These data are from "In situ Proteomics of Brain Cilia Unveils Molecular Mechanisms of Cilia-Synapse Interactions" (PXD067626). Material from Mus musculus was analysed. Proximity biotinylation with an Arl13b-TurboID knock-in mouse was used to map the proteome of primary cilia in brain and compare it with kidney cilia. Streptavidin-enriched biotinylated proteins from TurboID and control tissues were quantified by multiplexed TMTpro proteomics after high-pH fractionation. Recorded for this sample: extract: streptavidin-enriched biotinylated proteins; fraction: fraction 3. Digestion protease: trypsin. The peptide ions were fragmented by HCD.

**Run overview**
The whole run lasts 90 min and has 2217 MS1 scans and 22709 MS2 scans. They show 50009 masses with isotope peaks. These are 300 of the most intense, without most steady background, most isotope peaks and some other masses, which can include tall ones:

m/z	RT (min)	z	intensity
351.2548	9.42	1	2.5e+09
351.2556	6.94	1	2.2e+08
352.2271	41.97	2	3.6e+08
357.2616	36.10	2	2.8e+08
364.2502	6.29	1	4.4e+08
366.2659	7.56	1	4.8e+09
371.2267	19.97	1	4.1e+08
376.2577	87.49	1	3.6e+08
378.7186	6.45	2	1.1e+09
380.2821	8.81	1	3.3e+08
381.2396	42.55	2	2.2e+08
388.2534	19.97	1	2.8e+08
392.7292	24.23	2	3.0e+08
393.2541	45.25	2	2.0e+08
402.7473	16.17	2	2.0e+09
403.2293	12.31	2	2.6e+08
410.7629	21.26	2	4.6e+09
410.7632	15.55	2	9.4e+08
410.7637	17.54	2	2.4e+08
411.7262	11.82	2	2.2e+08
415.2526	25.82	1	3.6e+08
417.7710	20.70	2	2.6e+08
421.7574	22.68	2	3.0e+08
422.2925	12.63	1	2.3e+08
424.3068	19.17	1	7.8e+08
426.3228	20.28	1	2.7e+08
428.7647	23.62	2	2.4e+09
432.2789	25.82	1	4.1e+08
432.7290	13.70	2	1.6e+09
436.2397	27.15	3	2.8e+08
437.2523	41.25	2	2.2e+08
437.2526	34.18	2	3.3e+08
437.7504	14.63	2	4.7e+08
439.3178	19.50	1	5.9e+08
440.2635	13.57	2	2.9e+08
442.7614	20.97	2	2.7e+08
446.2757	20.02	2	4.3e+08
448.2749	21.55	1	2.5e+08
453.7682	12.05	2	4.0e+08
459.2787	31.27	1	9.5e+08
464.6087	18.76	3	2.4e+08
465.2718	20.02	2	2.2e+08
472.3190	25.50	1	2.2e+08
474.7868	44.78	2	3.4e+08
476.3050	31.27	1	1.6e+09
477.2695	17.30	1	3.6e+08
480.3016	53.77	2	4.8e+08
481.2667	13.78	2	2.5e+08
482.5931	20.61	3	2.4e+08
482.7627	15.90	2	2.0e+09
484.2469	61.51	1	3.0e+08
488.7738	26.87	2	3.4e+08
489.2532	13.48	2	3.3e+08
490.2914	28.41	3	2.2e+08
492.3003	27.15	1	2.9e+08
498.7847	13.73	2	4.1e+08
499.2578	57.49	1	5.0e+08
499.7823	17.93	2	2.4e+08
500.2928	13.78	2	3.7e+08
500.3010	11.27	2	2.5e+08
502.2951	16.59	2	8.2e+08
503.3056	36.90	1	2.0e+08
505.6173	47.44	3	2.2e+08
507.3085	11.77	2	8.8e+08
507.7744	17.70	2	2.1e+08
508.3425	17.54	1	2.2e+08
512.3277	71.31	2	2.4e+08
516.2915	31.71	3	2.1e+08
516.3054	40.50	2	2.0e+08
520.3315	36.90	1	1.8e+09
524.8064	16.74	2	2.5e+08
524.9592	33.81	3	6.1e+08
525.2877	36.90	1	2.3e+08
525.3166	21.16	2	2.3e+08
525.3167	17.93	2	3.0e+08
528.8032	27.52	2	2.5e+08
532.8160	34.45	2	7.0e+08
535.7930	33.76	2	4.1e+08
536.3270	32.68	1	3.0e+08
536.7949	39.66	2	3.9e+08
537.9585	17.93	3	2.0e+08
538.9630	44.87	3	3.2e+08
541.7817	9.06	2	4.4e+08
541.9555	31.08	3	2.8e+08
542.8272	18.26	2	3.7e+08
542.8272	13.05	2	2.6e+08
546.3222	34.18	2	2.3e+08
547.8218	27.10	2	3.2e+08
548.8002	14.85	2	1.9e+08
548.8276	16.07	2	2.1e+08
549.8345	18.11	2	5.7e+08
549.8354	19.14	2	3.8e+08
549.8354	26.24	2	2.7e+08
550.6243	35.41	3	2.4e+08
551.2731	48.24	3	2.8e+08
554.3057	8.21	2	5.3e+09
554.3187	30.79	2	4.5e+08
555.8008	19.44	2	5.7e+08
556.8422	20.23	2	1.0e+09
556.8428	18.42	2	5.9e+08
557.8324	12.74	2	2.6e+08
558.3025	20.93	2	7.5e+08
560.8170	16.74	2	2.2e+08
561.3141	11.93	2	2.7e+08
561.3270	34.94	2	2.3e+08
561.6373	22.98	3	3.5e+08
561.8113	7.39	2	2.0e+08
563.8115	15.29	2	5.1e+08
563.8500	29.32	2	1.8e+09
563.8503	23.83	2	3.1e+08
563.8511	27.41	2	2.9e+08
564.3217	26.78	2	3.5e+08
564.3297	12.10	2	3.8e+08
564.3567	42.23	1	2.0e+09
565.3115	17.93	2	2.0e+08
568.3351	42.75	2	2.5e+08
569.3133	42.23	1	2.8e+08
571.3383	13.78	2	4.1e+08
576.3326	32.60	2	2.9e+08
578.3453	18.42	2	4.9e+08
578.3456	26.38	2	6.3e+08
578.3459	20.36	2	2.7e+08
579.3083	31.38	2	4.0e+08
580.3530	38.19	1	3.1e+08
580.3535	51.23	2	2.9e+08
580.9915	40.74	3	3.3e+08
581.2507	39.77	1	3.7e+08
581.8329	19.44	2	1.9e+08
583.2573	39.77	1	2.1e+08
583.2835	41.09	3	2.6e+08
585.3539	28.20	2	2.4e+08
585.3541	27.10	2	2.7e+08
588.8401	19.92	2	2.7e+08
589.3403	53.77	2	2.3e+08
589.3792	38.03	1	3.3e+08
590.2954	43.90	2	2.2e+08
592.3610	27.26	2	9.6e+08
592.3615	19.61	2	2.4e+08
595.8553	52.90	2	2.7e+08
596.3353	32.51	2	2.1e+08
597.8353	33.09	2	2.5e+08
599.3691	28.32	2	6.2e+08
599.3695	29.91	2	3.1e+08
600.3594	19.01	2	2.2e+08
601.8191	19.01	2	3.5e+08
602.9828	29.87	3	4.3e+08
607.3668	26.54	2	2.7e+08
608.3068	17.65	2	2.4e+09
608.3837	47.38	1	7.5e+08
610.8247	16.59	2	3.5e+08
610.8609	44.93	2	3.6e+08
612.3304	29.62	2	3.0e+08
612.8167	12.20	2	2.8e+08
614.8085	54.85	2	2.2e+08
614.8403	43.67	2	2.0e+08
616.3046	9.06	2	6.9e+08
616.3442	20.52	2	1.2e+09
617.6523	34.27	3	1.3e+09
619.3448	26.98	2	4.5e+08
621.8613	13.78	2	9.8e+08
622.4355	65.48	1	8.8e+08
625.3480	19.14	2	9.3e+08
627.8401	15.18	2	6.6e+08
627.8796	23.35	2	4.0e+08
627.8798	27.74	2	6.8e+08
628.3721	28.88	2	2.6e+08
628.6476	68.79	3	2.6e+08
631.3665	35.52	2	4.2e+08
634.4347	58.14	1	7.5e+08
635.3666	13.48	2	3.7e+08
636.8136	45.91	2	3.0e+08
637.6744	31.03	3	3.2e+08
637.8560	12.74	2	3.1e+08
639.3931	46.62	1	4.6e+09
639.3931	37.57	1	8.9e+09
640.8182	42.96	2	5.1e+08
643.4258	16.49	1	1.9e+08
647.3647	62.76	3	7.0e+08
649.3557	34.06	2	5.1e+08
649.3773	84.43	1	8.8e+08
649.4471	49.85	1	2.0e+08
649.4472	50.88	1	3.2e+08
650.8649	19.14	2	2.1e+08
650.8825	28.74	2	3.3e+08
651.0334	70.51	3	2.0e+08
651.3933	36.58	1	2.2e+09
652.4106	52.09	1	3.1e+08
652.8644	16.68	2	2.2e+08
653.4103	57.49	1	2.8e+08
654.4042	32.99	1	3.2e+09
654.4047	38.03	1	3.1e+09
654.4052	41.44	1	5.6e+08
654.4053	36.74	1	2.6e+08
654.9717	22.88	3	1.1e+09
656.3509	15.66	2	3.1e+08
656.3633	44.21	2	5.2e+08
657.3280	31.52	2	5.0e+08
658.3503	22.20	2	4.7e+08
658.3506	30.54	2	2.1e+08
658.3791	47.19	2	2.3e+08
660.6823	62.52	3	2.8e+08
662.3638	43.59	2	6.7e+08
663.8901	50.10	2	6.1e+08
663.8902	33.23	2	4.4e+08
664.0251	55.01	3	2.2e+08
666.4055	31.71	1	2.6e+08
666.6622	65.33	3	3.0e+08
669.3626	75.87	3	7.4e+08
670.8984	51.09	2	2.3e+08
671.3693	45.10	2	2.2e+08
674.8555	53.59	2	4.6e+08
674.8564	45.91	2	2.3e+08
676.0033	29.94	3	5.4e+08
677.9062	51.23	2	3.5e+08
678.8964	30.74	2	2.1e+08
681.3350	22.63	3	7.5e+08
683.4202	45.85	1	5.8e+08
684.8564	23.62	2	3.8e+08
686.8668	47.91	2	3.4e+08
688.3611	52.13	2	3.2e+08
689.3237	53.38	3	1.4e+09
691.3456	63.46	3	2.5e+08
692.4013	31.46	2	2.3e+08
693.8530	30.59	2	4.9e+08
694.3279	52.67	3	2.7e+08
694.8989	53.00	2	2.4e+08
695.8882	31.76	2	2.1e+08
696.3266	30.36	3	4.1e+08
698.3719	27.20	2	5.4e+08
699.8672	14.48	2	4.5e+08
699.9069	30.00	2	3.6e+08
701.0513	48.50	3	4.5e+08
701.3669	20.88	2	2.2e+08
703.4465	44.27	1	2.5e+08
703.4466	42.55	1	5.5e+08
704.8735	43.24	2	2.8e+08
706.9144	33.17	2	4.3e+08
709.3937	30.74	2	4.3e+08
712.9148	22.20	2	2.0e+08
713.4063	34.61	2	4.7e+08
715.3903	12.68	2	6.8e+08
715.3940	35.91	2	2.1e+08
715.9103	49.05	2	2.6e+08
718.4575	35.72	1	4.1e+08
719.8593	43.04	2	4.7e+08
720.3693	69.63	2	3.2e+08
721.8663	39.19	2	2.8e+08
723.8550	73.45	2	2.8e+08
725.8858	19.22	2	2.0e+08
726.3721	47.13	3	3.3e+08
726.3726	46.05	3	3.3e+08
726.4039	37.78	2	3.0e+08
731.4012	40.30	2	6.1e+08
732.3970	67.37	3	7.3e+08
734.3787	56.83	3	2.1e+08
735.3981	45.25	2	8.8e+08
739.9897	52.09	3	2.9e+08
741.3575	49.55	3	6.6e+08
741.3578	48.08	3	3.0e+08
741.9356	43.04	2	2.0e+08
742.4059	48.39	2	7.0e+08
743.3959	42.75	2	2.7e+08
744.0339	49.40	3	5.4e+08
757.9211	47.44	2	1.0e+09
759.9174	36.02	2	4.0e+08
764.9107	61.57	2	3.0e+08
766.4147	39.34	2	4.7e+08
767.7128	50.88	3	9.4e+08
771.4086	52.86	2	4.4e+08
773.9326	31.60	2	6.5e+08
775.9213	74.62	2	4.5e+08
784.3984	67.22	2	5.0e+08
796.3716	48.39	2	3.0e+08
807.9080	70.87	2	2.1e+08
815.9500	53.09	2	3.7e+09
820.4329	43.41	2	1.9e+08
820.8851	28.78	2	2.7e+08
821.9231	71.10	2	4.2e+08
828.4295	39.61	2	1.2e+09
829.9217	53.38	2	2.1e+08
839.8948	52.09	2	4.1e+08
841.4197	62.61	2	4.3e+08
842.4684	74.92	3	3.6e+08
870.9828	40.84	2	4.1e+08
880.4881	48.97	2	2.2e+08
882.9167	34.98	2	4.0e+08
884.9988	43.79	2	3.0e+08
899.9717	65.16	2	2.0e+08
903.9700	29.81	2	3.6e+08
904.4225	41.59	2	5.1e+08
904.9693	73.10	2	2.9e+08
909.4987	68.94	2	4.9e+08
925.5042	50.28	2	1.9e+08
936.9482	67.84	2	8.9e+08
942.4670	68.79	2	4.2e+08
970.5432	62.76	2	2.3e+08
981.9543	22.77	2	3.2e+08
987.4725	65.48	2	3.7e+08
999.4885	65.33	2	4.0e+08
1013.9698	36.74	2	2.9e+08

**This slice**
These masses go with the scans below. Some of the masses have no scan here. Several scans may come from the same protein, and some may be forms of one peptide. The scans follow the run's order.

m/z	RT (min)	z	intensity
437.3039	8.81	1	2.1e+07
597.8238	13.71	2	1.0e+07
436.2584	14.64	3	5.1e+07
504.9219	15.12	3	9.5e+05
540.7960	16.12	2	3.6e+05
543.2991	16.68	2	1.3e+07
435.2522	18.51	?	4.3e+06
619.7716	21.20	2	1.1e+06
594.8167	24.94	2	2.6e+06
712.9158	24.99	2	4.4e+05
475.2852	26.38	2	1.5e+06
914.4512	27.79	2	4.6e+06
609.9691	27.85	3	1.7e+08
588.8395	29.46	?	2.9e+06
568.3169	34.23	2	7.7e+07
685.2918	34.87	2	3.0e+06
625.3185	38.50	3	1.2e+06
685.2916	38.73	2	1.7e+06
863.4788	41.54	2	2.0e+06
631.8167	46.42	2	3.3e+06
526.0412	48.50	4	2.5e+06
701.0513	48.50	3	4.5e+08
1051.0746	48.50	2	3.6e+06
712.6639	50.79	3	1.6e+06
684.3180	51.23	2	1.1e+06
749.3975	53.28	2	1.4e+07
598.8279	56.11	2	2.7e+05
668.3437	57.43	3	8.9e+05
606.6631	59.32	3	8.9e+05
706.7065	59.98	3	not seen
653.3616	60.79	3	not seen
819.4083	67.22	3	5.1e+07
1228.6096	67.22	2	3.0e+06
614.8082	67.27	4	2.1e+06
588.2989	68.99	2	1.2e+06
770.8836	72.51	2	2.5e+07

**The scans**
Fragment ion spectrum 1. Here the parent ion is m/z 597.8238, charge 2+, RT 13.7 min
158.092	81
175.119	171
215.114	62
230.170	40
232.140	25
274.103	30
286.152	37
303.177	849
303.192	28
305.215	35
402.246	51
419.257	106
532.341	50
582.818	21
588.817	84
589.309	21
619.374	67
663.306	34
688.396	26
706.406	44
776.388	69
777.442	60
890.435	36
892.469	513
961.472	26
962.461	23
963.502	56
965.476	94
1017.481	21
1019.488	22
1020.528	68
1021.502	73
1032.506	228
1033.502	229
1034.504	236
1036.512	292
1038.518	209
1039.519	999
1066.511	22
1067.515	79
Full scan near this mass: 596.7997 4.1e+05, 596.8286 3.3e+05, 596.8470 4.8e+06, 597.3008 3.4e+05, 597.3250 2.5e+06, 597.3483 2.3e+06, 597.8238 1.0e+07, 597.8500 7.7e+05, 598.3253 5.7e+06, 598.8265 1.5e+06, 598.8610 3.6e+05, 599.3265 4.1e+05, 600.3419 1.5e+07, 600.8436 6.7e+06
Fragment matches:
158.092 y1-NH3
175.119 y1
215.114 y2-NH3
232.140 y2
274.103 SAD internal
286.152 y3-NH3
303.177 y3
305.215 whole tag
419.257 b1
532.341 b2
588.817 p-H2O^2
589.309 p-NH3^2
619.374 b3
663.306 y7
688.396 b4-H2O
706.406 b4
776.388 y8
777.442 b5
892.469 b6
963.502 b7
1020.528 b8
First choice: (tmtpro)-NLSSADAGR
Confidence in the match: almost certain, 99%

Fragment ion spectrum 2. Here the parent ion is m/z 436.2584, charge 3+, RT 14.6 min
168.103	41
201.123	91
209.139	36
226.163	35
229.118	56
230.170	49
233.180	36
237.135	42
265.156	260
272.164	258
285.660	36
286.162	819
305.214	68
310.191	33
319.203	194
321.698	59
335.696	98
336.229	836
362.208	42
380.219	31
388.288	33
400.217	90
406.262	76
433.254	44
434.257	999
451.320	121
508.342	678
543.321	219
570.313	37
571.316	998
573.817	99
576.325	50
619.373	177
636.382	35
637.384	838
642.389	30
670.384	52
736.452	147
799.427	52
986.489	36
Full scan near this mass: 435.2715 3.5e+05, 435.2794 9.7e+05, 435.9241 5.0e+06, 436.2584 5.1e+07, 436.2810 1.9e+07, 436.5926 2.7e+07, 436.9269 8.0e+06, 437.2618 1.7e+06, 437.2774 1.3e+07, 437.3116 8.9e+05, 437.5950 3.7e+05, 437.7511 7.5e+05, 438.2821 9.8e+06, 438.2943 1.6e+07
Fragment matches:
226.163 y1^2
305.214 whole tag
380.219 y5-NH3^2
406.262 a1
434.257 b1
451.320 y1
508.342 y2
799.427 b5
First choice: (tmtpro)-EPGNPGK(tmtpro)
Confidence in the match: highly likely, 85%

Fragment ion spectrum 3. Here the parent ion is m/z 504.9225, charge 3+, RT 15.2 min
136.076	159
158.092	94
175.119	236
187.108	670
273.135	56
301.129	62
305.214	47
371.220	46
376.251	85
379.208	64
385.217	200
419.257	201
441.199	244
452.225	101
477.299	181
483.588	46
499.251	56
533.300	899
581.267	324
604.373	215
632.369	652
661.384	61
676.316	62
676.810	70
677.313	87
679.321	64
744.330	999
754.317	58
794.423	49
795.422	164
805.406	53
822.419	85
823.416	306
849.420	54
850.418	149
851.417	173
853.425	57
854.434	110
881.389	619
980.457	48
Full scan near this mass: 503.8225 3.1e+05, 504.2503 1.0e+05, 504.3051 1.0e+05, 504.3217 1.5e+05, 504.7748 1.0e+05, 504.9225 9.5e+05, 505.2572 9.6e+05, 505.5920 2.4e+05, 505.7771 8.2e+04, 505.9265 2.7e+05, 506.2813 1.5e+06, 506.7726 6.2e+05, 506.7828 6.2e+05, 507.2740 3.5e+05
Fragment matches:
136.076 imm Y
158.092 y1-NH3
175.119 y1
273.135 HY-CO internal
301.129 HY internal
305.214 whole tag
385.217 b4^2
419.257 b1
441.199 y6^2
452.225 y3
499.251 p-NH3^3
533.300 b2
581.267 y4
604.373 a3
632.369 b3
744.330 y5
881.389 y6
980.457 y7
First choice: (tmtpro)-NNVHYENYR
Confidence in the match: almost certain, 99%

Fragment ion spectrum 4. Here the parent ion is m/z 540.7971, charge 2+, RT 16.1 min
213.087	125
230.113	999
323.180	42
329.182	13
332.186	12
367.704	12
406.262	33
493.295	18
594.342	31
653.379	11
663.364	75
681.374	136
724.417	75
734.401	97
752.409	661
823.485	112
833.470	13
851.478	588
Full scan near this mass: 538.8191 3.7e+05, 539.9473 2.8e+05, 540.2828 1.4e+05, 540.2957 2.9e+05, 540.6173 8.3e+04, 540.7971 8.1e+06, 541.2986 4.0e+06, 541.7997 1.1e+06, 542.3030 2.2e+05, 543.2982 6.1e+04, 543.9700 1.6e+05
Fragment matches:
213.087 y2-NH3
230.113 y2
329.182 y3
406.262 b1
493.295 b2
594.342 b3
653.379 a4
663.364 b4-H2O
681.374 b4
724.417 a5
734.401 b5-H2O
752.409 b5
823.485 a6
833.470 b6-H2O
851.478 b6
First choice: (tmtpro)-TSTSAVPN
Confidence in the match: almost certain, 99%

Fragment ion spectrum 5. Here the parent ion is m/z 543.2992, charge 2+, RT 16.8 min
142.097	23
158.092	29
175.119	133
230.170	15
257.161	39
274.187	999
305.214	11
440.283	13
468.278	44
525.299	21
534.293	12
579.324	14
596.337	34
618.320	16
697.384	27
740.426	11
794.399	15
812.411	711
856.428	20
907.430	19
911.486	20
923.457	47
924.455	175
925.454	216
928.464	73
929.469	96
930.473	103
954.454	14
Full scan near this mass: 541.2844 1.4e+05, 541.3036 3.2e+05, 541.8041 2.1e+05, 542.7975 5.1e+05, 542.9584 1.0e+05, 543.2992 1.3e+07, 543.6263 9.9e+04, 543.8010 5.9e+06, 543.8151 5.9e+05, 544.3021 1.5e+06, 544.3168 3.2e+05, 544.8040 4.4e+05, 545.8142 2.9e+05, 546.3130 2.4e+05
Fragment matches:
158.092 y1-NH3
175.119 y1
257.161 y2-NH3
274.187 y2
305.214 whole tag
440.283 a1
468.278 b1
525.299 b2
534.293 p-H2O^2
596.337 b3
618.320 y6
697.384 b4
794.399 b5-H2O
812.411 b5
911.486 b6
First choice: (tmtpro)-YGATDVR
Confidence in the match: almost certain, 99%

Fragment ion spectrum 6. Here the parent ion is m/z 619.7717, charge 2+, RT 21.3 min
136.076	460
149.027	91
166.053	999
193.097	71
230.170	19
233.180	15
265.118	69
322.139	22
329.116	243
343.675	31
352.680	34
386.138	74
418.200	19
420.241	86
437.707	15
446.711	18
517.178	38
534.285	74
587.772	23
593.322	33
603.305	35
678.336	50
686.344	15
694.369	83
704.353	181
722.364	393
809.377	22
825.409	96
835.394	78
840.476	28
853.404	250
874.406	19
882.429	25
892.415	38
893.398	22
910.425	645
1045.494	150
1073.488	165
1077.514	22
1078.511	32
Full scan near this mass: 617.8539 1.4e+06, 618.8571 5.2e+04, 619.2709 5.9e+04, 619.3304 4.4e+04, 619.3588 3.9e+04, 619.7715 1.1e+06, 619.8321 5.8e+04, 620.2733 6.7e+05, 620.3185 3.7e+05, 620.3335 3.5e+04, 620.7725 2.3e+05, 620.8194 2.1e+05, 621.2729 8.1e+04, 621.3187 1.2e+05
Fragment matches:
136.076 imm Y
166.053 y1
265.118 y2-CH4SO
322.139 y3-CH4SO
329.116 y2
386.138 y3
420.241 b1
517.178 y4
534.285 b2
587.772 p-CH4SO^2
593.322 a3
603.305 b3-H2O
694.369 a4
704.353 b4-H2O
722.364 b4
825.409 a5
835.394 b5-H2O
853.404 b5
882.429 a6
892.415 b6-H2O
893.398 b6-NH3
910.425 b6
1045.494 a7
1073.488 b7
First choice: (tmtpro)-DNSTMGYM(ox)
Confidence in the match: almost certain, 99%

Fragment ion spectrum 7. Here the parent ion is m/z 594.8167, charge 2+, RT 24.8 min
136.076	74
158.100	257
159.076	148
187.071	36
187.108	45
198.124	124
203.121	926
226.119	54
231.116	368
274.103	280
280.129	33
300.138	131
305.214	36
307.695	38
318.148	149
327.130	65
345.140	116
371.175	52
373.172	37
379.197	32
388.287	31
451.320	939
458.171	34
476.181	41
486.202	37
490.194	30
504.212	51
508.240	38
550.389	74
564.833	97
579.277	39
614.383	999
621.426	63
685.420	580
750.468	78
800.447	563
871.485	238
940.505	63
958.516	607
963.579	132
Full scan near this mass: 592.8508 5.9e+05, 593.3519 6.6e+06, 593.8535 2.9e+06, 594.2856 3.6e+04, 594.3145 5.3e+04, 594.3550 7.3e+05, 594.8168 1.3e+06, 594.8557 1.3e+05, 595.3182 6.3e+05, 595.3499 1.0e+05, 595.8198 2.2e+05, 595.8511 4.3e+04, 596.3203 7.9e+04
Fragment matches:
136.076 imm Y
159.076 SA internal
187.071 AD internal
187.108 VS internal
203.121 a2
231.116 b2
274.103 SAD internal
300.138 b3-H2O
305.214 whole tag
318.148 b3
345.140 SADA internal
371.175 b4-H2O
373.172 VSAD internal
451.320 y1
486.202 b5-H2O
504.212 b5
614.383 y2
685.420 y3
800.447 y4
871.485 y5
940.505 y6-H2O
958.516 y6
First choice: MVSADAYK(tmtpro)
Confidence in the match: almost certain, 99%

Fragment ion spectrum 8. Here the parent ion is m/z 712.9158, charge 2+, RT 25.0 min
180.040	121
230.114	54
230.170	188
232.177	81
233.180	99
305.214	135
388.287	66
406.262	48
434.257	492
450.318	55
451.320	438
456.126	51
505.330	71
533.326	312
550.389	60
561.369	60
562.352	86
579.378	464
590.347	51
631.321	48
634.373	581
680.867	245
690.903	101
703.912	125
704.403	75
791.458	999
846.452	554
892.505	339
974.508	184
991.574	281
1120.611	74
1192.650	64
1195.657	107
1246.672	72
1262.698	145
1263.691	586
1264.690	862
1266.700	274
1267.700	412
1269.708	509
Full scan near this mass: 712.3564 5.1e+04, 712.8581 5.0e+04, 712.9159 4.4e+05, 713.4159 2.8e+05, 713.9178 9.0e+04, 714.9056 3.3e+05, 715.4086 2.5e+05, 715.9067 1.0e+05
Fragment matches:
305.214 whole tag
406.262 a1
434.257 b1
451.320 y1
505.330 a2
533.326 b2
561.369 y2-H2O
562.352 y2-NH3
579.378 y2
634.373 b3
703.912 p-H2O^2
704.403 p-NH3^2
791.458 y4
846.452 b5
892.505 y5
974.508 b6
991.574 y6
First choice: (tmtpro)-EVTPDQK(tmtpro)
Confidence in the match: highly likely, 95%

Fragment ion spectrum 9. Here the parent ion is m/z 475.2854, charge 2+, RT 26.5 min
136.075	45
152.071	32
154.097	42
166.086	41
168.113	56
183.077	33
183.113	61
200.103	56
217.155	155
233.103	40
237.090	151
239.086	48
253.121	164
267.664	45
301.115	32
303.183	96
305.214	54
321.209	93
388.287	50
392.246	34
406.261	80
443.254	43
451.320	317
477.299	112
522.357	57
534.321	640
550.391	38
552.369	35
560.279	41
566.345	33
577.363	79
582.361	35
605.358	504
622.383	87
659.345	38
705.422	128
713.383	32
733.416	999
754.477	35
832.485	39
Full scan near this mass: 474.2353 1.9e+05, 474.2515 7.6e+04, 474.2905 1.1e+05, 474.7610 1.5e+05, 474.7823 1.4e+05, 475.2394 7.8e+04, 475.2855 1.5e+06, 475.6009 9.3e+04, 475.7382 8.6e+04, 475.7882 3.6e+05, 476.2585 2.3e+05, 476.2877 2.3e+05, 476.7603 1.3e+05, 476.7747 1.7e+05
Fragment matches:
200.103 AQ internal
217.155 y2
305.214 whole tag
406.261 b1
477.299 b2
534.321 b3
577.363 a4
605.358 b4
705.422 a5
733.416 b5
832.485 b6
First choice: (tmtpro)-TAGAQVV
Confidence in the match: almost certain, 99%

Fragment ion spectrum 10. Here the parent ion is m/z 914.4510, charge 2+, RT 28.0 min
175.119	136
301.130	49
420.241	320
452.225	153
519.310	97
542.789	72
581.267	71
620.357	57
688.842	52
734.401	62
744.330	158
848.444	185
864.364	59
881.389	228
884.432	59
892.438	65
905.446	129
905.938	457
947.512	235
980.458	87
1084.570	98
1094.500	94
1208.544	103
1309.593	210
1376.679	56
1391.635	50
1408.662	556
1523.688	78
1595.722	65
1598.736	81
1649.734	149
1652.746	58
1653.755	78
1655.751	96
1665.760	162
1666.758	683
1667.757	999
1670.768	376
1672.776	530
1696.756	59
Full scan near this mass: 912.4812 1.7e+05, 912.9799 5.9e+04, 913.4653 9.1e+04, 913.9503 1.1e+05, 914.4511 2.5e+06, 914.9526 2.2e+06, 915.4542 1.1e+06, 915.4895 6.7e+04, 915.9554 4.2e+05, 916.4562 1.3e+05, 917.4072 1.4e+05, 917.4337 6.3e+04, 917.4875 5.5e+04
Compared with scan 3, this peptide measures about 315.14 Da heavier. The peaks in common include that scan's y1, y3, y4, y5, y6 and y7. Shifted by that mass, divided by the ion's charge: that scan's b1 to 734.401 (b4 here), b2 to 848.444 (b5 here), b3 to 947.512 (b6 here), b4^2 to 542.789 (b7^2 here).
Fragment matches:
175.119 y1
301.130 HY internal
420.241 b1
452.225 y3
519.310 b2
542.789 b7^2
581.267 y4
620.357 b3
688.842 b9^2
734.401 b4
744.330 y5
848.444 b5
864.364 y6-NH3
881.389 y6
905.446 p-H2O^2
905.938 p-NH3^2
947.512 b6
980.458 y7
1084.570 b7
1094.500 y8
1208.544 y9
1309.593 y10
1376.679 b9
1391.635 y11-NH3
1408.662 y11
First choice: (tmtpro)-DVTNNVHYENYR
Confidence in the match: almost certain, 99%

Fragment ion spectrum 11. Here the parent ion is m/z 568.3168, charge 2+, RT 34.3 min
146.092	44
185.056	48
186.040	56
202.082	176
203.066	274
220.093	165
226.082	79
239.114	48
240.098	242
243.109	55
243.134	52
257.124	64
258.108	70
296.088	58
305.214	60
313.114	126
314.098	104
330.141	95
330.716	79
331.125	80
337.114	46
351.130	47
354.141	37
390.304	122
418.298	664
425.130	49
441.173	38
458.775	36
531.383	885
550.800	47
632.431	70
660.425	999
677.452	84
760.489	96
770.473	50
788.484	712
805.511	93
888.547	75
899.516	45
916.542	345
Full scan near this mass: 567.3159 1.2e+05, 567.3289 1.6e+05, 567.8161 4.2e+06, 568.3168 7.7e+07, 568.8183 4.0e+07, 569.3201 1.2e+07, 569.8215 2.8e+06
Fragment matches:
202.082 y2-H2O
203.066 y2-NH3
220.093 y2
240.098 EQ-H2O internal
243.109 QN internal
243.134 LE internal
257.124 QQ internal
258.108 EQ internal
305.214 whole tag
330.141 y3-H2O
331.125 y3-NH3
390.304 a1
418.298 b1
531.383 b2
632.431 a3
660.425 b3
760.489 a4
770.473 b4-H2O
788.484 b4
888.547 a5
899.516 b5-NH3
916.542 b5
First choice: (tmtpro)-ILEQQNS
Confidence in the match: almost certain, 98%

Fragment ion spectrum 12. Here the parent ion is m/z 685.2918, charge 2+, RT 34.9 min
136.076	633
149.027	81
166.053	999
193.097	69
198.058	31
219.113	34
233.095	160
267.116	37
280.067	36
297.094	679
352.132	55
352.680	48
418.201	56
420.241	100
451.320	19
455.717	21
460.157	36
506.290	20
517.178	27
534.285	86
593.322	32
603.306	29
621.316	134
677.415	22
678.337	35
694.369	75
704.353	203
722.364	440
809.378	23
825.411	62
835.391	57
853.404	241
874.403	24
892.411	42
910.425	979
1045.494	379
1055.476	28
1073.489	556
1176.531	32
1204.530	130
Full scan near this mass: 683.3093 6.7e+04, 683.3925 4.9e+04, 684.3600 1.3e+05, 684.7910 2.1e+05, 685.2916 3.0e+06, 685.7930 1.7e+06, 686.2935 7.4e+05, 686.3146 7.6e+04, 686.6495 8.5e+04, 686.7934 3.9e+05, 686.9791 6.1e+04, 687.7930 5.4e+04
Relative to scan 6, the neutral mass is about 131.04 Da heavier. The peaks in common include scan 6's b1, b2, b4, b5, b6, b7 and y1. Shifted by that mass: scan 6's y2 to 460.157 (y3 here), y3 to 517.178 (y4 here).
Fragment matches:
136.076 imm Y
166.053 y1
233.095 y2-CH4SO
297.094 y2
352.132 MGY internal
420.241 b1
460.157 y3
506.290 a2
517.178 y4
534.285 b2
593.322 a3
603.306 b3-H2O
621.316 b3
694.369 a4
704.353 b4-H2O
722.364 b4
825.411 a5
835.391 b5-H2O
853.404 b5
892.411 b6-H2O
910.425 b6
1045.494 a7
1055.476 b7-H2O
1073.489 b7
1176.531 a8
1204.530 b8
First choice: (tmtpro)-DNSTMGYMM(ox)
Confidence in the match: almost certain, 99%

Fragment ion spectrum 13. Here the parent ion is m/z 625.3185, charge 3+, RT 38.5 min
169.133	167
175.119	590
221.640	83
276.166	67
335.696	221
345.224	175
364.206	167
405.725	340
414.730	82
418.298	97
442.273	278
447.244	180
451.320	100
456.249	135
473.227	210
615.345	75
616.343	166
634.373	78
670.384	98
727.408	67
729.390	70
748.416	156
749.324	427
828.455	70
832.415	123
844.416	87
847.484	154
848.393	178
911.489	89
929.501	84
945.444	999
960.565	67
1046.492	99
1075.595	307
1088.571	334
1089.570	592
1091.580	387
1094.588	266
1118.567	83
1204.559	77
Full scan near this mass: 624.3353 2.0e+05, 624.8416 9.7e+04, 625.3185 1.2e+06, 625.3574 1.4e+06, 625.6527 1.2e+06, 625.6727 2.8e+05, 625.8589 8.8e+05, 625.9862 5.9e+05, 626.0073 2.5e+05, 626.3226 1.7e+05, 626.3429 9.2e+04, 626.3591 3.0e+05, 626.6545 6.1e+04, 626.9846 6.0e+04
Fragment matches:
175.119 y1
221.640 b1^2
335.696 b3^2
345.224 y3
364.206 b4^2
405.725 b5-H2O^2
414.730 b5^2
442.273 b1
456.249 b6-H2O^2
473.227 y8^2
670.384 b3
727.408 b4
749.324 y6
828.455 b5
848.393 y7
911.489 b6-H2O
929.501 b6
945.444 y8
1046.492 y9
1204.559 y11
First choice: (tmtpro)-HLDGTTPVC(cam)EDIGR
Confidence in the match: almost certain, 99%

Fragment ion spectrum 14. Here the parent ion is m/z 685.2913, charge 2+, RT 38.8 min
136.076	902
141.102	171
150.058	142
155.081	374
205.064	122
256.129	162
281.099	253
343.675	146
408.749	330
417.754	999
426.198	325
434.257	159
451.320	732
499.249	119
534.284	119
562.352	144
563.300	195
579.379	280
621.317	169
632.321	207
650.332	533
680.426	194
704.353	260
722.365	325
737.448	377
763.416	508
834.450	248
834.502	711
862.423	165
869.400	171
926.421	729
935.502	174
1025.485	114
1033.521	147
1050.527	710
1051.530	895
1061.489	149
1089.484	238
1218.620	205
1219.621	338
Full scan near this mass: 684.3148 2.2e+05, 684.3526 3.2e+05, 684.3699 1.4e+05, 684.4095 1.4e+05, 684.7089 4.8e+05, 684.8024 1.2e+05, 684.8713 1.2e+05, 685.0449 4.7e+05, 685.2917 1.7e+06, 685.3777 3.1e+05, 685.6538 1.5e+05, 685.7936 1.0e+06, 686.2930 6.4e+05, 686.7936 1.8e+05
The same precursor as scan 12, but 4 min later. A modification may sit on another residue here, which would move the fragments between the two sites. Recurring here: that scan's b2, b3 and b4.
Fragment matches:
136.076 imm Y
150.058 y1
281.099 y2
534.284 b2
621.317 b3
704.353 b4-H2O
722.365 b4
862.423 b6-CH4SO
869.400 b5
926.421 b6
1025.485 b7-CH4SO
1061.489 a7
1089.484 b7
First choice: (tmtpro)-DNSTM(ox)GYMM
Confidence in the match: almost certain, 99%

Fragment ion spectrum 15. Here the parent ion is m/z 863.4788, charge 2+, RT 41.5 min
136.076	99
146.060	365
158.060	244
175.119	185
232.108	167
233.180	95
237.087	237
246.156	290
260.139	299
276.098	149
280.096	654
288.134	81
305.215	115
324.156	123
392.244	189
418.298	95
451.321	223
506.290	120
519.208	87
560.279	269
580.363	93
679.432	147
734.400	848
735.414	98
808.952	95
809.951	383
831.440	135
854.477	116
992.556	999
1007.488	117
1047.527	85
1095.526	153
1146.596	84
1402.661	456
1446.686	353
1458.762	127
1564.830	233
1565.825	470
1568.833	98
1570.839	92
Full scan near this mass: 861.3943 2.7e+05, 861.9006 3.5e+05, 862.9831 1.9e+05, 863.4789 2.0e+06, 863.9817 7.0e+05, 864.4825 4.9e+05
Fragment matches:
305.215 whole tag
392.244 b1
451.321 y1
506.290 b2
580.363 y2
679.432 y3
734.400 b4
854.477 p-H2O^2
992.556 y6
1047.527 b7
1146.596 b8
First choice: (tmtpro)-SNLDPSEVEK(tmtpro)
Confidence in the match: almost certain, 99%

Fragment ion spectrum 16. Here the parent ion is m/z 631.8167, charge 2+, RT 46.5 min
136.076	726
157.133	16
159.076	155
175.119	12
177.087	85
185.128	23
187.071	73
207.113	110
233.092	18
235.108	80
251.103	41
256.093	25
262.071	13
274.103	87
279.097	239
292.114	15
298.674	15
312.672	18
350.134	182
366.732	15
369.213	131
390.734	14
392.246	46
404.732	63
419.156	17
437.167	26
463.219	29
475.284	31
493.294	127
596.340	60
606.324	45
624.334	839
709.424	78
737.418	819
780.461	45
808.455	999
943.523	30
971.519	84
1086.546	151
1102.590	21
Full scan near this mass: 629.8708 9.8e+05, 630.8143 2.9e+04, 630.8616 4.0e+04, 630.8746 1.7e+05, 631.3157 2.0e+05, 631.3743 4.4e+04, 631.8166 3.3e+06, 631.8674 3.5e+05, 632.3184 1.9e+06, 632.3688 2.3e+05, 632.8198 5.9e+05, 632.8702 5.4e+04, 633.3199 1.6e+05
Fragment matches:
136.076 imm Y
157.133 LA-CO internal
159.076 y2-H2O
177.087 y2
185.128 LA internal
187.071 DA internal
207.113 AY-CO internal
235.108 AY internal
251.103 YD-CO internal
274.103 y3-H2O
279.097 YD internal
292.114 y3
350.134 AYD internal
392.246 b1
437.167 y4-H2O
463.219 LAYD internal
475.284 b2-H2O
493.294 b2
596.340 a3
606.324 b3-H2O
624.334 b3
709.424 a4
737.418 b4
780.461 a5
808.455 b5
943.523 a6
971.519 b6
1086.546 b7
First choice: (tmtpro)-STMLAYDAS
Confidence in the match: almost certain, 99%

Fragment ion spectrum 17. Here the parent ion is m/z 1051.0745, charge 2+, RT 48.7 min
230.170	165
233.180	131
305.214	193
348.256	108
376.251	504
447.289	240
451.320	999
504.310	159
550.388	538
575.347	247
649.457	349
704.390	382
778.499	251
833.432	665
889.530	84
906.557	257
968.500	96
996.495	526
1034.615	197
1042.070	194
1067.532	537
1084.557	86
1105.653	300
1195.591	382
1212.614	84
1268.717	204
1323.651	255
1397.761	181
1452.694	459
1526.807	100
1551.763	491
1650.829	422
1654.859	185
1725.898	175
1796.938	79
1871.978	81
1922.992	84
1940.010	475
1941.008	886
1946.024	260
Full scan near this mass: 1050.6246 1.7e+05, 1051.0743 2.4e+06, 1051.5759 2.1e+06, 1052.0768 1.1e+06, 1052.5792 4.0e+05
Fragment matches:
305.214 whole tag
348.256 a1
376.251 b1
447.289 b2
451.320 y1
504.310 b3
550.388 y2
575.347 b4
649.457 y3
704.390 b5
778.499 y4
833.432 b6
889.530 y5-NH3
906.557 y5
968.500 a7
996.495 b7
1034.615 y6
1042.070 p-H2O^2
1067.532 b8
1105.653 y7
1195.591 b9
1268.717 y8
1323.651 b10
1397.761 y9
1452.694 b11
1526.807 y10
1551.763 b12
1650.829 b13
1654.859 y12
1725.898 y13
First choice: (tmtpro)-AAGAEEYAQQEVVK(tmtpro)
Confidence in the match: almost certain, 99%

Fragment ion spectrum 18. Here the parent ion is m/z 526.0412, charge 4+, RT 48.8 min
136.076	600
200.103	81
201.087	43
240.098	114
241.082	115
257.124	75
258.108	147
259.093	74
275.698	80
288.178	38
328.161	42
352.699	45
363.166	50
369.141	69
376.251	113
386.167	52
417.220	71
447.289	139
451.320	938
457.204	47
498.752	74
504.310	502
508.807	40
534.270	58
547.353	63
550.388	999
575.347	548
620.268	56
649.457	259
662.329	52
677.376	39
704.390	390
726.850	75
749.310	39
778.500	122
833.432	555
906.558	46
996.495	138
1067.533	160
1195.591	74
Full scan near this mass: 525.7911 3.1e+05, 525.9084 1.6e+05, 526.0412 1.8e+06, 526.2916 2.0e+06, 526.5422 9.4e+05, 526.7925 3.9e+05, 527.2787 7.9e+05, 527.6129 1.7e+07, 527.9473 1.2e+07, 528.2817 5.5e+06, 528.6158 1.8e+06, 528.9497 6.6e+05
The same neutral mass as scan 17, in a different charge state and at about the same time. The peaks in common include that scan's b7, b8, b9, y1, y2, y3, y4 and y5.
Fragment matches:
136.076 imm Y
200.103 AQ internal
201.087 AE internal
240.098 QE-H2O internal
241.082 EE-H2O internal
257.124 QQ internal
258.108 QE internal
259.093 EE internal
275.698 y2^2
328.161 AQQ internal
363.166 YAQ internal
376.251 b1
386.167 QQE internal
447.289 b2
451.320 y1
457.204 AQQE internal
504.310 b3
508.807 y6-H2O^2
547.353 a4
550.388 y2
575.347 b4
649.457 y3
704.390 b5
778.500 y4
833.432 b6
906.558 y5
996.495 b7
1067.533 b8
1195.591 b9
First choice: (tmtpro)-AAGAEEYAQQEVVK(tmtpro)
Confidence in the match: almost certain, 99%

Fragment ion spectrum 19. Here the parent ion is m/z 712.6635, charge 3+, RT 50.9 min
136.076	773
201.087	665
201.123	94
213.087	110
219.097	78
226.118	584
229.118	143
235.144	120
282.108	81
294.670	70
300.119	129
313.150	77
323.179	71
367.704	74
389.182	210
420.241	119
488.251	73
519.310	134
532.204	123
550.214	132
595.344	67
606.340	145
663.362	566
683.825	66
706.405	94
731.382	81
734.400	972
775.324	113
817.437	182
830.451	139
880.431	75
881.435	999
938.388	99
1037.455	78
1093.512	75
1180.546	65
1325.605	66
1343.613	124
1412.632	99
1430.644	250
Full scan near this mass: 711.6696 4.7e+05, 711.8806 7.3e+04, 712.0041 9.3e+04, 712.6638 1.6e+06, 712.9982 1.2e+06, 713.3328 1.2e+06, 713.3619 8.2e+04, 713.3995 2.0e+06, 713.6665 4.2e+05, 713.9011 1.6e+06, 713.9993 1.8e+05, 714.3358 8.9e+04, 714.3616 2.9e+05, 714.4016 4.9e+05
Fragment matches:
136.076 imm Y
201.087 y2-H2O
201.123 VE-CO internal
213.087 PD internal
219.097 y2
226.118 PQ internal
229.118 VE internal
282.108 PDS-H2O internal
300.119 PDS internal
313.150 SPQ internal
389.182 PQY internal
420.241 b1
488.251 PQYV internal
519.310 b2
550.214 PDSYS internal
606.340 b3
663.362 b4
706.405 a5
734.400 b5
817.437 b6-CH4SO
881.435 b6
1093.512 b8
1180.546 b9
1325.605 b10-H2O
1343.613 b10
1412.632 b11-H2O
1430.644 b11
First choice: (tmtpro)-DVSGAM(ox)PDSYSPQYVEA
Confidence in the match: almost certain, 99%

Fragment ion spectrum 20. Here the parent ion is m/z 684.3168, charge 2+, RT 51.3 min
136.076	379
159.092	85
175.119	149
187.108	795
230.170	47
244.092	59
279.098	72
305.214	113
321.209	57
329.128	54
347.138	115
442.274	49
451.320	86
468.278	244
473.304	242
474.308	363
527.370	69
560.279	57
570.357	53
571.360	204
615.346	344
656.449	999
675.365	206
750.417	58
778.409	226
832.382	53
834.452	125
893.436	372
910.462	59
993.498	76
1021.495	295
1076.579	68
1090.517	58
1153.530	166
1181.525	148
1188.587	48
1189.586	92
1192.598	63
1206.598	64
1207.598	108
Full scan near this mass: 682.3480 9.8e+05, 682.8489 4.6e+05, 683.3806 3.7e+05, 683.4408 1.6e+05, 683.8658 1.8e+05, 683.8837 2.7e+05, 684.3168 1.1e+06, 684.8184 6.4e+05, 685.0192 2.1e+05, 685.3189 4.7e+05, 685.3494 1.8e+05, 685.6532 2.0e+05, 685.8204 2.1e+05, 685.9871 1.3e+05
Fragment matches:
136.076 imm Y
187.108 y2
244.092 DQ internal
279.098 YD internal
305.214 whole tag
329.128 y3-H2O
347.138 y3
468.278 b1
615.346 b2
750.417 a3
778.409 b3
893.436 b4
993.498 a5
1021.495 b5
1153.530 a6
1181.525 b6
First choice: (tmtpro)-YFYDQC(cam)PA
Confidence in the match: almost certain, 99%

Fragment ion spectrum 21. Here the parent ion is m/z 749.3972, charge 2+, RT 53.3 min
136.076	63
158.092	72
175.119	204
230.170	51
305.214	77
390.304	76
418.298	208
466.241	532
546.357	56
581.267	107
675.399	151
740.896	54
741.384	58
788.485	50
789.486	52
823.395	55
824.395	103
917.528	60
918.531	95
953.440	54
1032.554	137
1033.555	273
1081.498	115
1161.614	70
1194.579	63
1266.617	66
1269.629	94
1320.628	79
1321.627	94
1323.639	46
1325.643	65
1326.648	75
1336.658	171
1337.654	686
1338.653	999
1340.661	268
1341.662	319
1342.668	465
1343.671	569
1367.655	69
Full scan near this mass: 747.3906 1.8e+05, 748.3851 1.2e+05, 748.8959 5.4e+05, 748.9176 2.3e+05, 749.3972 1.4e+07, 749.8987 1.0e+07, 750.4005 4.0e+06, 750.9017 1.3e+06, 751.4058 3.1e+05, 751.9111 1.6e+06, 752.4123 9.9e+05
Fragment matches:
136.076 imm Y
158.092 y1-NH3
175.119 y1
305.214 whole tag
390.304 a1
418.298 b1
466.241 y3
546.357 b2
581.267 y4
675.399 b3
788.485 b4
823.395 y6
917.528 b5
1032.554 b6
First choice: (tmtpro)-LQELEDQYR
Confidence in the match: almost certain, 99%

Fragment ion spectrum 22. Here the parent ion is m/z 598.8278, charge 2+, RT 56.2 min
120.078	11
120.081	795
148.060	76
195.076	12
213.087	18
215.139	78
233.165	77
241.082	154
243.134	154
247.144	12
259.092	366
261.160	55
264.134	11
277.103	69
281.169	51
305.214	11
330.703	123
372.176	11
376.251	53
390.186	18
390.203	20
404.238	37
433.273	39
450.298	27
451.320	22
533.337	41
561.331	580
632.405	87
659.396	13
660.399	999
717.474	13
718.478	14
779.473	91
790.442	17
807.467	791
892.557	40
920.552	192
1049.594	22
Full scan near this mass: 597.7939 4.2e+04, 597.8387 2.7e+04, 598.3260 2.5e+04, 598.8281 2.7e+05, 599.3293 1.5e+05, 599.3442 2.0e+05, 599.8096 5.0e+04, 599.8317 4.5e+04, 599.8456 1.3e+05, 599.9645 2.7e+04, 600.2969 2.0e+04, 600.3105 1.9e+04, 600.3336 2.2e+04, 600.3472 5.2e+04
Fragment matches:
120.081 imm F
148.060 y1
215.139 LE-CO internal
233.165 FL-CO internal
243.134 LE internal
247.144 VF internal
259.092 y2-H2O
261.160 FL internal
277.103 y2
305.214 whole tag
372.176 y3-H2O
376.251 b1
390.186 y3
390.203 FLE internal
433.273 b2
533.337 a3
561.331 b3
632.405 a4
660.399 b4
779.473 a5
790.442 b5-NH3
807.467 b5
892.557 a6
920.552 b6
1049.594 b7
First choice: (tmtpro)-AGQVFLEE
Confidence in the match: almost certain, 99%

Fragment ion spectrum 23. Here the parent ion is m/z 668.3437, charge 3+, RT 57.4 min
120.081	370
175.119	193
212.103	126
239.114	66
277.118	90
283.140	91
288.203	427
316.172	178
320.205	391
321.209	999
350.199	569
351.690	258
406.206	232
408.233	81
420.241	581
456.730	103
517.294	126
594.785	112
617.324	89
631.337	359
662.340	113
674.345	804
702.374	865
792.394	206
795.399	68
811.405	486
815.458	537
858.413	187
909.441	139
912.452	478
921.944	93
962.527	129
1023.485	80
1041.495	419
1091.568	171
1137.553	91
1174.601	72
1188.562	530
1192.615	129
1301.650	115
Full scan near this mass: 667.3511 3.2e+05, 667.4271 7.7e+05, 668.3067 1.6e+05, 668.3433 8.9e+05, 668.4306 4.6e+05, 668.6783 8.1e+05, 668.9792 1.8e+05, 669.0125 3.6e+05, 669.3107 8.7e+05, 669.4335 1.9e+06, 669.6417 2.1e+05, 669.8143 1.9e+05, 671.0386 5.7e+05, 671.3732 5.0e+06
Fragment matches:
120.081 imm F
175.119 y1
212.103 PN internal
239.114 TH internal
277.118 FE internal
283.140 PNA internal
288.203 y2
406.206 y7^2
420.241 b1
456.730 y8^2
517.294 b2
594.785 y10^2
617.324 y5
631.337 b3
662.340 p-H2O^3
674.345 y6
702.374 b4
792.394 y14^2
811.405 y7
815.458 b5
858.413 b13^2
912.452 y8
962.527 b6
1023.485 y9-H2O
1041.495 y9
1091.568 b7
1174.601 b8-H2O
1188.562 y10
1192.615 b8
1301.650 y11
First choice: (tmtpro)-DPNALFETHGAEEIR
Confidence in the match: almost certain, 99%

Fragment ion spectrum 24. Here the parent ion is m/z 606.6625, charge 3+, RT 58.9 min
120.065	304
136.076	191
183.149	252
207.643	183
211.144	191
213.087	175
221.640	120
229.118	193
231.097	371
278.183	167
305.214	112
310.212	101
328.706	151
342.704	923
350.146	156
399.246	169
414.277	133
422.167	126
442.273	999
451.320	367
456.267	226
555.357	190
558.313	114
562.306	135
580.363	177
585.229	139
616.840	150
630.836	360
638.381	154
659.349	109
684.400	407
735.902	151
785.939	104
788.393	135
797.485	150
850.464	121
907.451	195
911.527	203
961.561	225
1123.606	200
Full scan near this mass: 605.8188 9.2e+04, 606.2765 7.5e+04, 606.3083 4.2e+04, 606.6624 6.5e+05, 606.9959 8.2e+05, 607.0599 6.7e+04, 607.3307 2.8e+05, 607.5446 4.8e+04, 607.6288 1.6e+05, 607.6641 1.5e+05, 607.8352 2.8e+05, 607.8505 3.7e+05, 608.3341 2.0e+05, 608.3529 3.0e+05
Fragment matches:
120.065 y1
183.149 PI-CO internal
211.144 PI internal
213.087 PD internal
221.640 b1^2
229.118 VE internal
231.097 y2-H2O
278.183 b2^2
305.214 whole tag
310.212 PIV internal
342.704 b3^2
350.146 PDH internal
399.246 b4^2
414.277 a1
442.273 b1
456.267 b5^2
555.357 b2
558.313 y5
562.306 b7^2
630.836 b8^2
659.349 PDHPIV internal
684.400 b3
735.902 b10^2
797.485 b4
907.451 y8
911.527 b5
1123.606 b7
First choice: (tmtpro)-HLEINPDHPIVET
Confidence in the match: almost certain, 99%

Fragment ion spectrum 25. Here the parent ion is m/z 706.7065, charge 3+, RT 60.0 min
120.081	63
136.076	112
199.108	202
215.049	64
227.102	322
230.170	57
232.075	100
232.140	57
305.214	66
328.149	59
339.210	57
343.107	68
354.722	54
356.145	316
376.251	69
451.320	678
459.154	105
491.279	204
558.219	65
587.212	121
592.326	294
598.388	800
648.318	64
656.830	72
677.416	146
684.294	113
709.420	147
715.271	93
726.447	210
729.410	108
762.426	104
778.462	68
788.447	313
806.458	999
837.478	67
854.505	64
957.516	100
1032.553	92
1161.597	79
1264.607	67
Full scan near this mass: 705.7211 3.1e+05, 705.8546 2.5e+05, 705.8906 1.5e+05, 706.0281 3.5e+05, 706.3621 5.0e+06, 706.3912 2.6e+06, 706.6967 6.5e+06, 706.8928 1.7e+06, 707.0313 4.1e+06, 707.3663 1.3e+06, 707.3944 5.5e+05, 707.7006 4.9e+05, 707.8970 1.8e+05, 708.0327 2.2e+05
Fragment matches:
120.081 imm F
199.108 TP internal
227.102 PE internal
232.075 CQ internal
305.214 whole tag
328.149 TPE internal
356.145 PEE internal
376.251 b1
451.320 y1
459.154 PEEC internal
491.279 b2
587.212 PEECQ internal
592.326 b3
598.388 y2
648.318 y8-NH3^2
656.830 y8^2
709.420 y3-NH3
715.271 PEECQQ internal
726.447 y3
778.462 a5
788.447 b5-H2O
806.458 b5
837.478 y4-NH3
854.505 y4
957.516 y5
1032.553 b7
1161.597 b8
1264.607 b9
First choice: (tmtpro)-ADTLTPEECQQFK(tmtpro)
Confidence in the match: almost certain, 99%

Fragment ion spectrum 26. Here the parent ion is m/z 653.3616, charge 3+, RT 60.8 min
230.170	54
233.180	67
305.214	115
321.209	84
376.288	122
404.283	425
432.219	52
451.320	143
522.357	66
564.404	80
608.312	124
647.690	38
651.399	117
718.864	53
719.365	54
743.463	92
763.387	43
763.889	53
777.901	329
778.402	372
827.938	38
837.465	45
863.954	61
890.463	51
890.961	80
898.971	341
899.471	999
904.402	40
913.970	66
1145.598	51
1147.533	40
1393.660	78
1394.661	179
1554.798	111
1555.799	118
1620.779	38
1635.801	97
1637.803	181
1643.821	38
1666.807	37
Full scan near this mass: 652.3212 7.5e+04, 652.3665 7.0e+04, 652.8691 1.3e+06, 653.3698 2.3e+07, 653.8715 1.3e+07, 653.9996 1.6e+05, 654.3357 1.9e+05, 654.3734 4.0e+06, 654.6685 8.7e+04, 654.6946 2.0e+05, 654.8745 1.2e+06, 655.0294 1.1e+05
Fragment matches:
305.214 whole tag
376.288 a1
404.283 b1
451.320 y1
522.357 y2
608.312 y8^2
647.690 p-NH3^3
651.399 y3
743.463 b4
777.901 y11^2
778.402 y11^2 isotope
837.465 y5
1554.798 y11
1555.799 y11 isotope
First choice: (tmtpro)-VPLEVQEADEAK(tmtpro) with a sodium ion in place of a proton (+21.982 Da) (unlocalised)
Confidence in the match: highly likely, 90%

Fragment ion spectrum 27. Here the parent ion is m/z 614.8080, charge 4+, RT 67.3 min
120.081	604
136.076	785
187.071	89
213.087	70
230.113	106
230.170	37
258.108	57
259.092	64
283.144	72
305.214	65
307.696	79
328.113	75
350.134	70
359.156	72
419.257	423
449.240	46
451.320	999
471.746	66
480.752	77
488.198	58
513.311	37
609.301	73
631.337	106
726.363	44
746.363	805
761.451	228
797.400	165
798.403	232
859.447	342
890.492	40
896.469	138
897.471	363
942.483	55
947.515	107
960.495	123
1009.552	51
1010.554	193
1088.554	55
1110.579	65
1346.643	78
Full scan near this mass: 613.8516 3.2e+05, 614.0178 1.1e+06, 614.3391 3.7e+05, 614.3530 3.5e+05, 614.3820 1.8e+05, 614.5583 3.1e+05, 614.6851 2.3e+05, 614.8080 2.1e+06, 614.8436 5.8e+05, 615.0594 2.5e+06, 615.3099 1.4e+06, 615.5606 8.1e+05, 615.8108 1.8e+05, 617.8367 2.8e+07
Fragment matches:
120.081 imm F
136.076 imm Y
187.071 GE internal
213.087 PD internal
230.113 TQ internal
258.108 QE internal
259.092 EE internal
305.214 whole tag
307.696 y2^2
328.113 PDD internal
350.134 EYG internal
359.156 TQE internal
419.257 b1
451.320 y1
488.198 TQEE internal
631.337 b3
746.363 b4
761.451 y3
859.447 b5
890.492 y4
942.483 b6-H2O
947.515 y5
960.495 b6
1088.554 b7
1110.579 y6
1346.643 b9
First choice: (tmtpro)-NPDDITQEEYGEFYK(tmtpro)
Confidence in the match: almost certain, 99%

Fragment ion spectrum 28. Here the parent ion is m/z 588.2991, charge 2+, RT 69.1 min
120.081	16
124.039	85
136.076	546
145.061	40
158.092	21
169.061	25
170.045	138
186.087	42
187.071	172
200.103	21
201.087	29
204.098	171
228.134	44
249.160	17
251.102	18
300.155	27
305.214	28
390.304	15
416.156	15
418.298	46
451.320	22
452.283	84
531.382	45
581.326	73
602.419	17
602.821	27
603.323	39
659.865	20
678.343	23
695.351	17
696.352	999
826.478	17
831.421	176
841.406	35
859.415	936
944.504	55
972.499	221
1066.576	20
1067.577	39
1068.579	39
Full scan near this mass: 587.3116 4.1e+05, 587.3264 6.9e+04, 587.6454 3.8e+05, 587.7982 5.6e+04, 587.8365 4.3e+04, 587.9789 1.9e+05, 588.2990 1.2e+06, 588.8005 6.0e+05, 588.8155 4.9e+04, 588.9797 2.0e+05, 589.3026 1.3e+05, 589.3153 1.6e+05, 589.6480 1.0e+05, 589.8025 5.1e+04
Fragment matches:
120.081 imm F
136.076 imm Y
186.087 y2-H2O
187.071 y2-NH3
204.098 y2
228.134 LN internal
300.155 y3-NH3
305.214 whole tag
452.283 b1
581.326 b2
678.343 b3-H2O
696.352 b3
831.421 a4
841.406 b4-H2O
859.415 b4
944.504 a5
972.499 b5
First choice: (tmtpro)-FEDYLNA
Confidence in the match: almost certain, 98%

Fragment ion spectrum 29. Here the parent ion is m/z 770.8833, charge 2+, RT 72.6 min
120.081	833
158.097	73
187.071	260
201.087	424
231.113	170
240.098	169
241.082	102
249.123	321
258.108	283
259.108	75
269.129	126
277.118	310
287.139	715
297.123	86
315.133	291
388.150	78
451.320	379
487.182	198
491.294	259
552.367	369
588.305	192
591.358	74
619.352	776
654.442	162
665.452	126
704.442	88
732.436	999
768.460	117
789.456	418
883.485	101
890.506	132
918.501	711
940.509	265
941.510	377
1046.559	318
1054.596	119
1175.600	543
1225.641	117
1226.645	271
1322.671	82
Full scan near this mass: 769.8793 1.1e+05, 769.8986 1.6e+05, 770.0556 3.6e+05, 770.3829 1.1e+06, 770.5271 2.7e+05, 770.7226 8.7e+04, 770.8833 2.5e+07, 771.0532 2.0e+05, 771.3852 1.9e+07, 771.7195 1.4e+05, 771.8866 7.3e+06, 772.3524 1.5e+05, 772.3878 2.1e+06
Fragment matches:
120.081 imm F
187.071 GE internal
201.087 y2-H2O
240.098 EQ-H2O internal
249.123 EF-CO internal
258.108 EQ internal
259.108 EF-H2O internal
277.118 EF internal
315.133 GEQ internal
491.294 b1
591.358 a2
619.352 b2
704.442 a3
732.436 b3
789.456 b4
890.506 a5
918.501 b5
1046.559 b6
1175.600 b7
1322.671 b8
First choice: (tmtpro)-WQIGEQEFEA
Confidence in the match: almost certain, 99%

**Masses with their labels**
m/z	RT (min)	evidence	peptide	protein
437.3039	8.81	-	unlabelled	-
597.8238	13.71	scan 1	(tmtpro)-NLSSADAGR	Pkp1
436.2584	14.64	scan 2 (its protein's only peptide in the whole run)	(tmtpro)-EPGNPGK(tmtpro)	Foxd2 (or a close relative) (rests on one peptide)
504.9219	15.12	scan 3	(tmtpro)-NNVHYENYR	Septin7
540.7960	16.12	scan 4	(tmtpro)-TSTSAVPN	Add1
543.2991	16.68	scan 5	(tmtpro)-YGATDVR	Kif1a
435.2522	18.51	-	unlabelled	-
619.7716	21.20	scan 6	(tmtpro)-DNSTMGYM(ox)	Hsp90ab1 (or a close relative)
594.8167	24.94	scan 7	MVSADAYK(tmtpro)	Cnp
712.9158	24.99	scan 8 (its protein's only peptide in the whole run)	(tmtpro)-EVTPDQK(tmtpro)	Prelid1 (rests on one peptide)
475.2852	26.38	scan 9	(tmtpro)-TAGAQVV	Cnp
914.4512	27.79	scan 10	(tmtpro)-DVTNNVHYENYR	Septin7
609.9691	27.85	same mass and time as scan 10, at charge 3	(tmtpro)-DVTNNVHYENYR	Septin7
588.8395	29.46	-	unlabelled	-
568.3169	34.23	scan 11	(tmtpro)-ILEQQNS	Septin7
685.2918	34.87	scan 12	(tmtpro)-DNSTMGYMM(ox)	Hsp90ab1
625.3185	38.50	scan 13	(tmtpro)-HLDGTTPVC(cam)EDIGR	Uqcrc1
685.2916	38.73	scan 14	(tmtpro)-DNSTM(ox)GYMM	Hsp90ab1
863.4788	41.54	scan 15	(tmtpro)-SNLDPSEVEK(tmtpro)	Vars1
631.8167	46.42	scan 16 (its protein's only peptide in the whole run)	(tmtpro)-STMLAYDAS	Gabrb2 (rests on one peptide)
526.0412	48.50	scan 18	(tmtpro)-AAGAEEYAQQEVVK(tmtpro)	Cnp
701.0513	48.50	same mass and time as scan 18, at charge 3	(tmtpro)-AAGAEEYAQQEVVK(tmtpro)	Cnp
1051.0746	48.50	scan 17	(tmtpro)-AAGAEEYAQQEVVK(tmtpro)	Cnp
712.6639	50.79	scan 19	(tmtpro)-DVSGAM(ox)PDSYSPQYVEA	Vars1
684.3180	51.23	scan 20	(tmtpro)-YFYDQC(cam)PA	Uqcrc1
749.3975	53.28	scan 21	(tmtpro)-LQELEDQYR	Kif1a
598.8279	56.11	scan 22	(tmtpro)-AGQVFLEE	Cnp
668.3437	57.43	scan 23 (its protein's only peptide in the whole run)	(tmtpro)-DPNALFETHGAEEIR	Cog1 (rests on one peptide)
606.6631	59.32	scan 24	(tmtpro)-HLEINPDHPIVET	Hsp90ab1
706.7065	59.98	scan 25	(tmtpro)-ADTLTPEECQQFK(tmtpro)	Septin7
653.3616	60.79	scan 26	(tmtpro)-VPLEVQEADEAK(tmtpro) with a sodium ion in place of a proton (+21.982 Da) (unlocalised)	Vars1
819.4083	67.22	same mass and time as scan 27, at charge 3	(tmtpro)-NPDDITQEEYGEFYK(tmtpro)	Hsp90ab1
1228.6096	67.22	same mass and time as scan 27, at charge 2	(tmtpro)-NPDDITQEEYGEFYK(tmtpro)	Hsp90ab1
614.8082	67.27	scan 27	(tmtpro)-NPDDITQEEYGEFYK(tmtpro)	Hsp90ab1
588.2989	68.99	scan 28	(tmtpro)-FEDYLNA	Septin7
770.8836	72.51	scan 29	(tmtpro)-WQIGEQEFEA	Add1

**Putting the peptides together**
- Scans 3, 10, 11, 25 and 28: 5 peptides of Septin-7 (Septin7, O55131). These scans cover residues 137-143, 195-207, 298-309 and 416-422 of its 436 residues.
- Scans 4 and 29: 2 peptides of Alpha-adducin (Add1, Q9QYC0). These scans cover residues 370-379 and 480-487 of its 735 residues.
- Scans 5 and 21: 2 peptides of Kinesin-like protein KIF1A (Kif1a, P33173). These scans cover residues 642-650 and 1521-1527 of its 1695 residues.
- Scans 6, 12, 14, 24 and 27: 4 peptides of Heat shock protein HSP 90-beta (Hsp90ab1, P11499). These scans cover residues 292-306, 613-621 and 625-637 of its 724 residues. 1 of the peptides could also come from a close relative.
- Scans 7, 9, 17, 18 and 22: 4 peptides of 2',3'-cyclic-nucleotide 3'-phosphodiesterase (Cnp, P16330). These scans cover residues 80-87, 204-211, 261-274 and 294-300 of its 420 residues.
- Scans 13 and 20: 2 peptides of Cytochrome b-c1 complex subunit 1, mitochondrial (Uqcrc1, Q9CZ13). These scans cover residues 402-415 and 448-455 of its 480 residues.
- Scans 15, 19 and 26: 3 peptides of Valine--tRNA ligase (Vars1, Q9Z1Q9). These scans cover residues 290-306, 891-900 and 1230-1241 of its 1263 residues.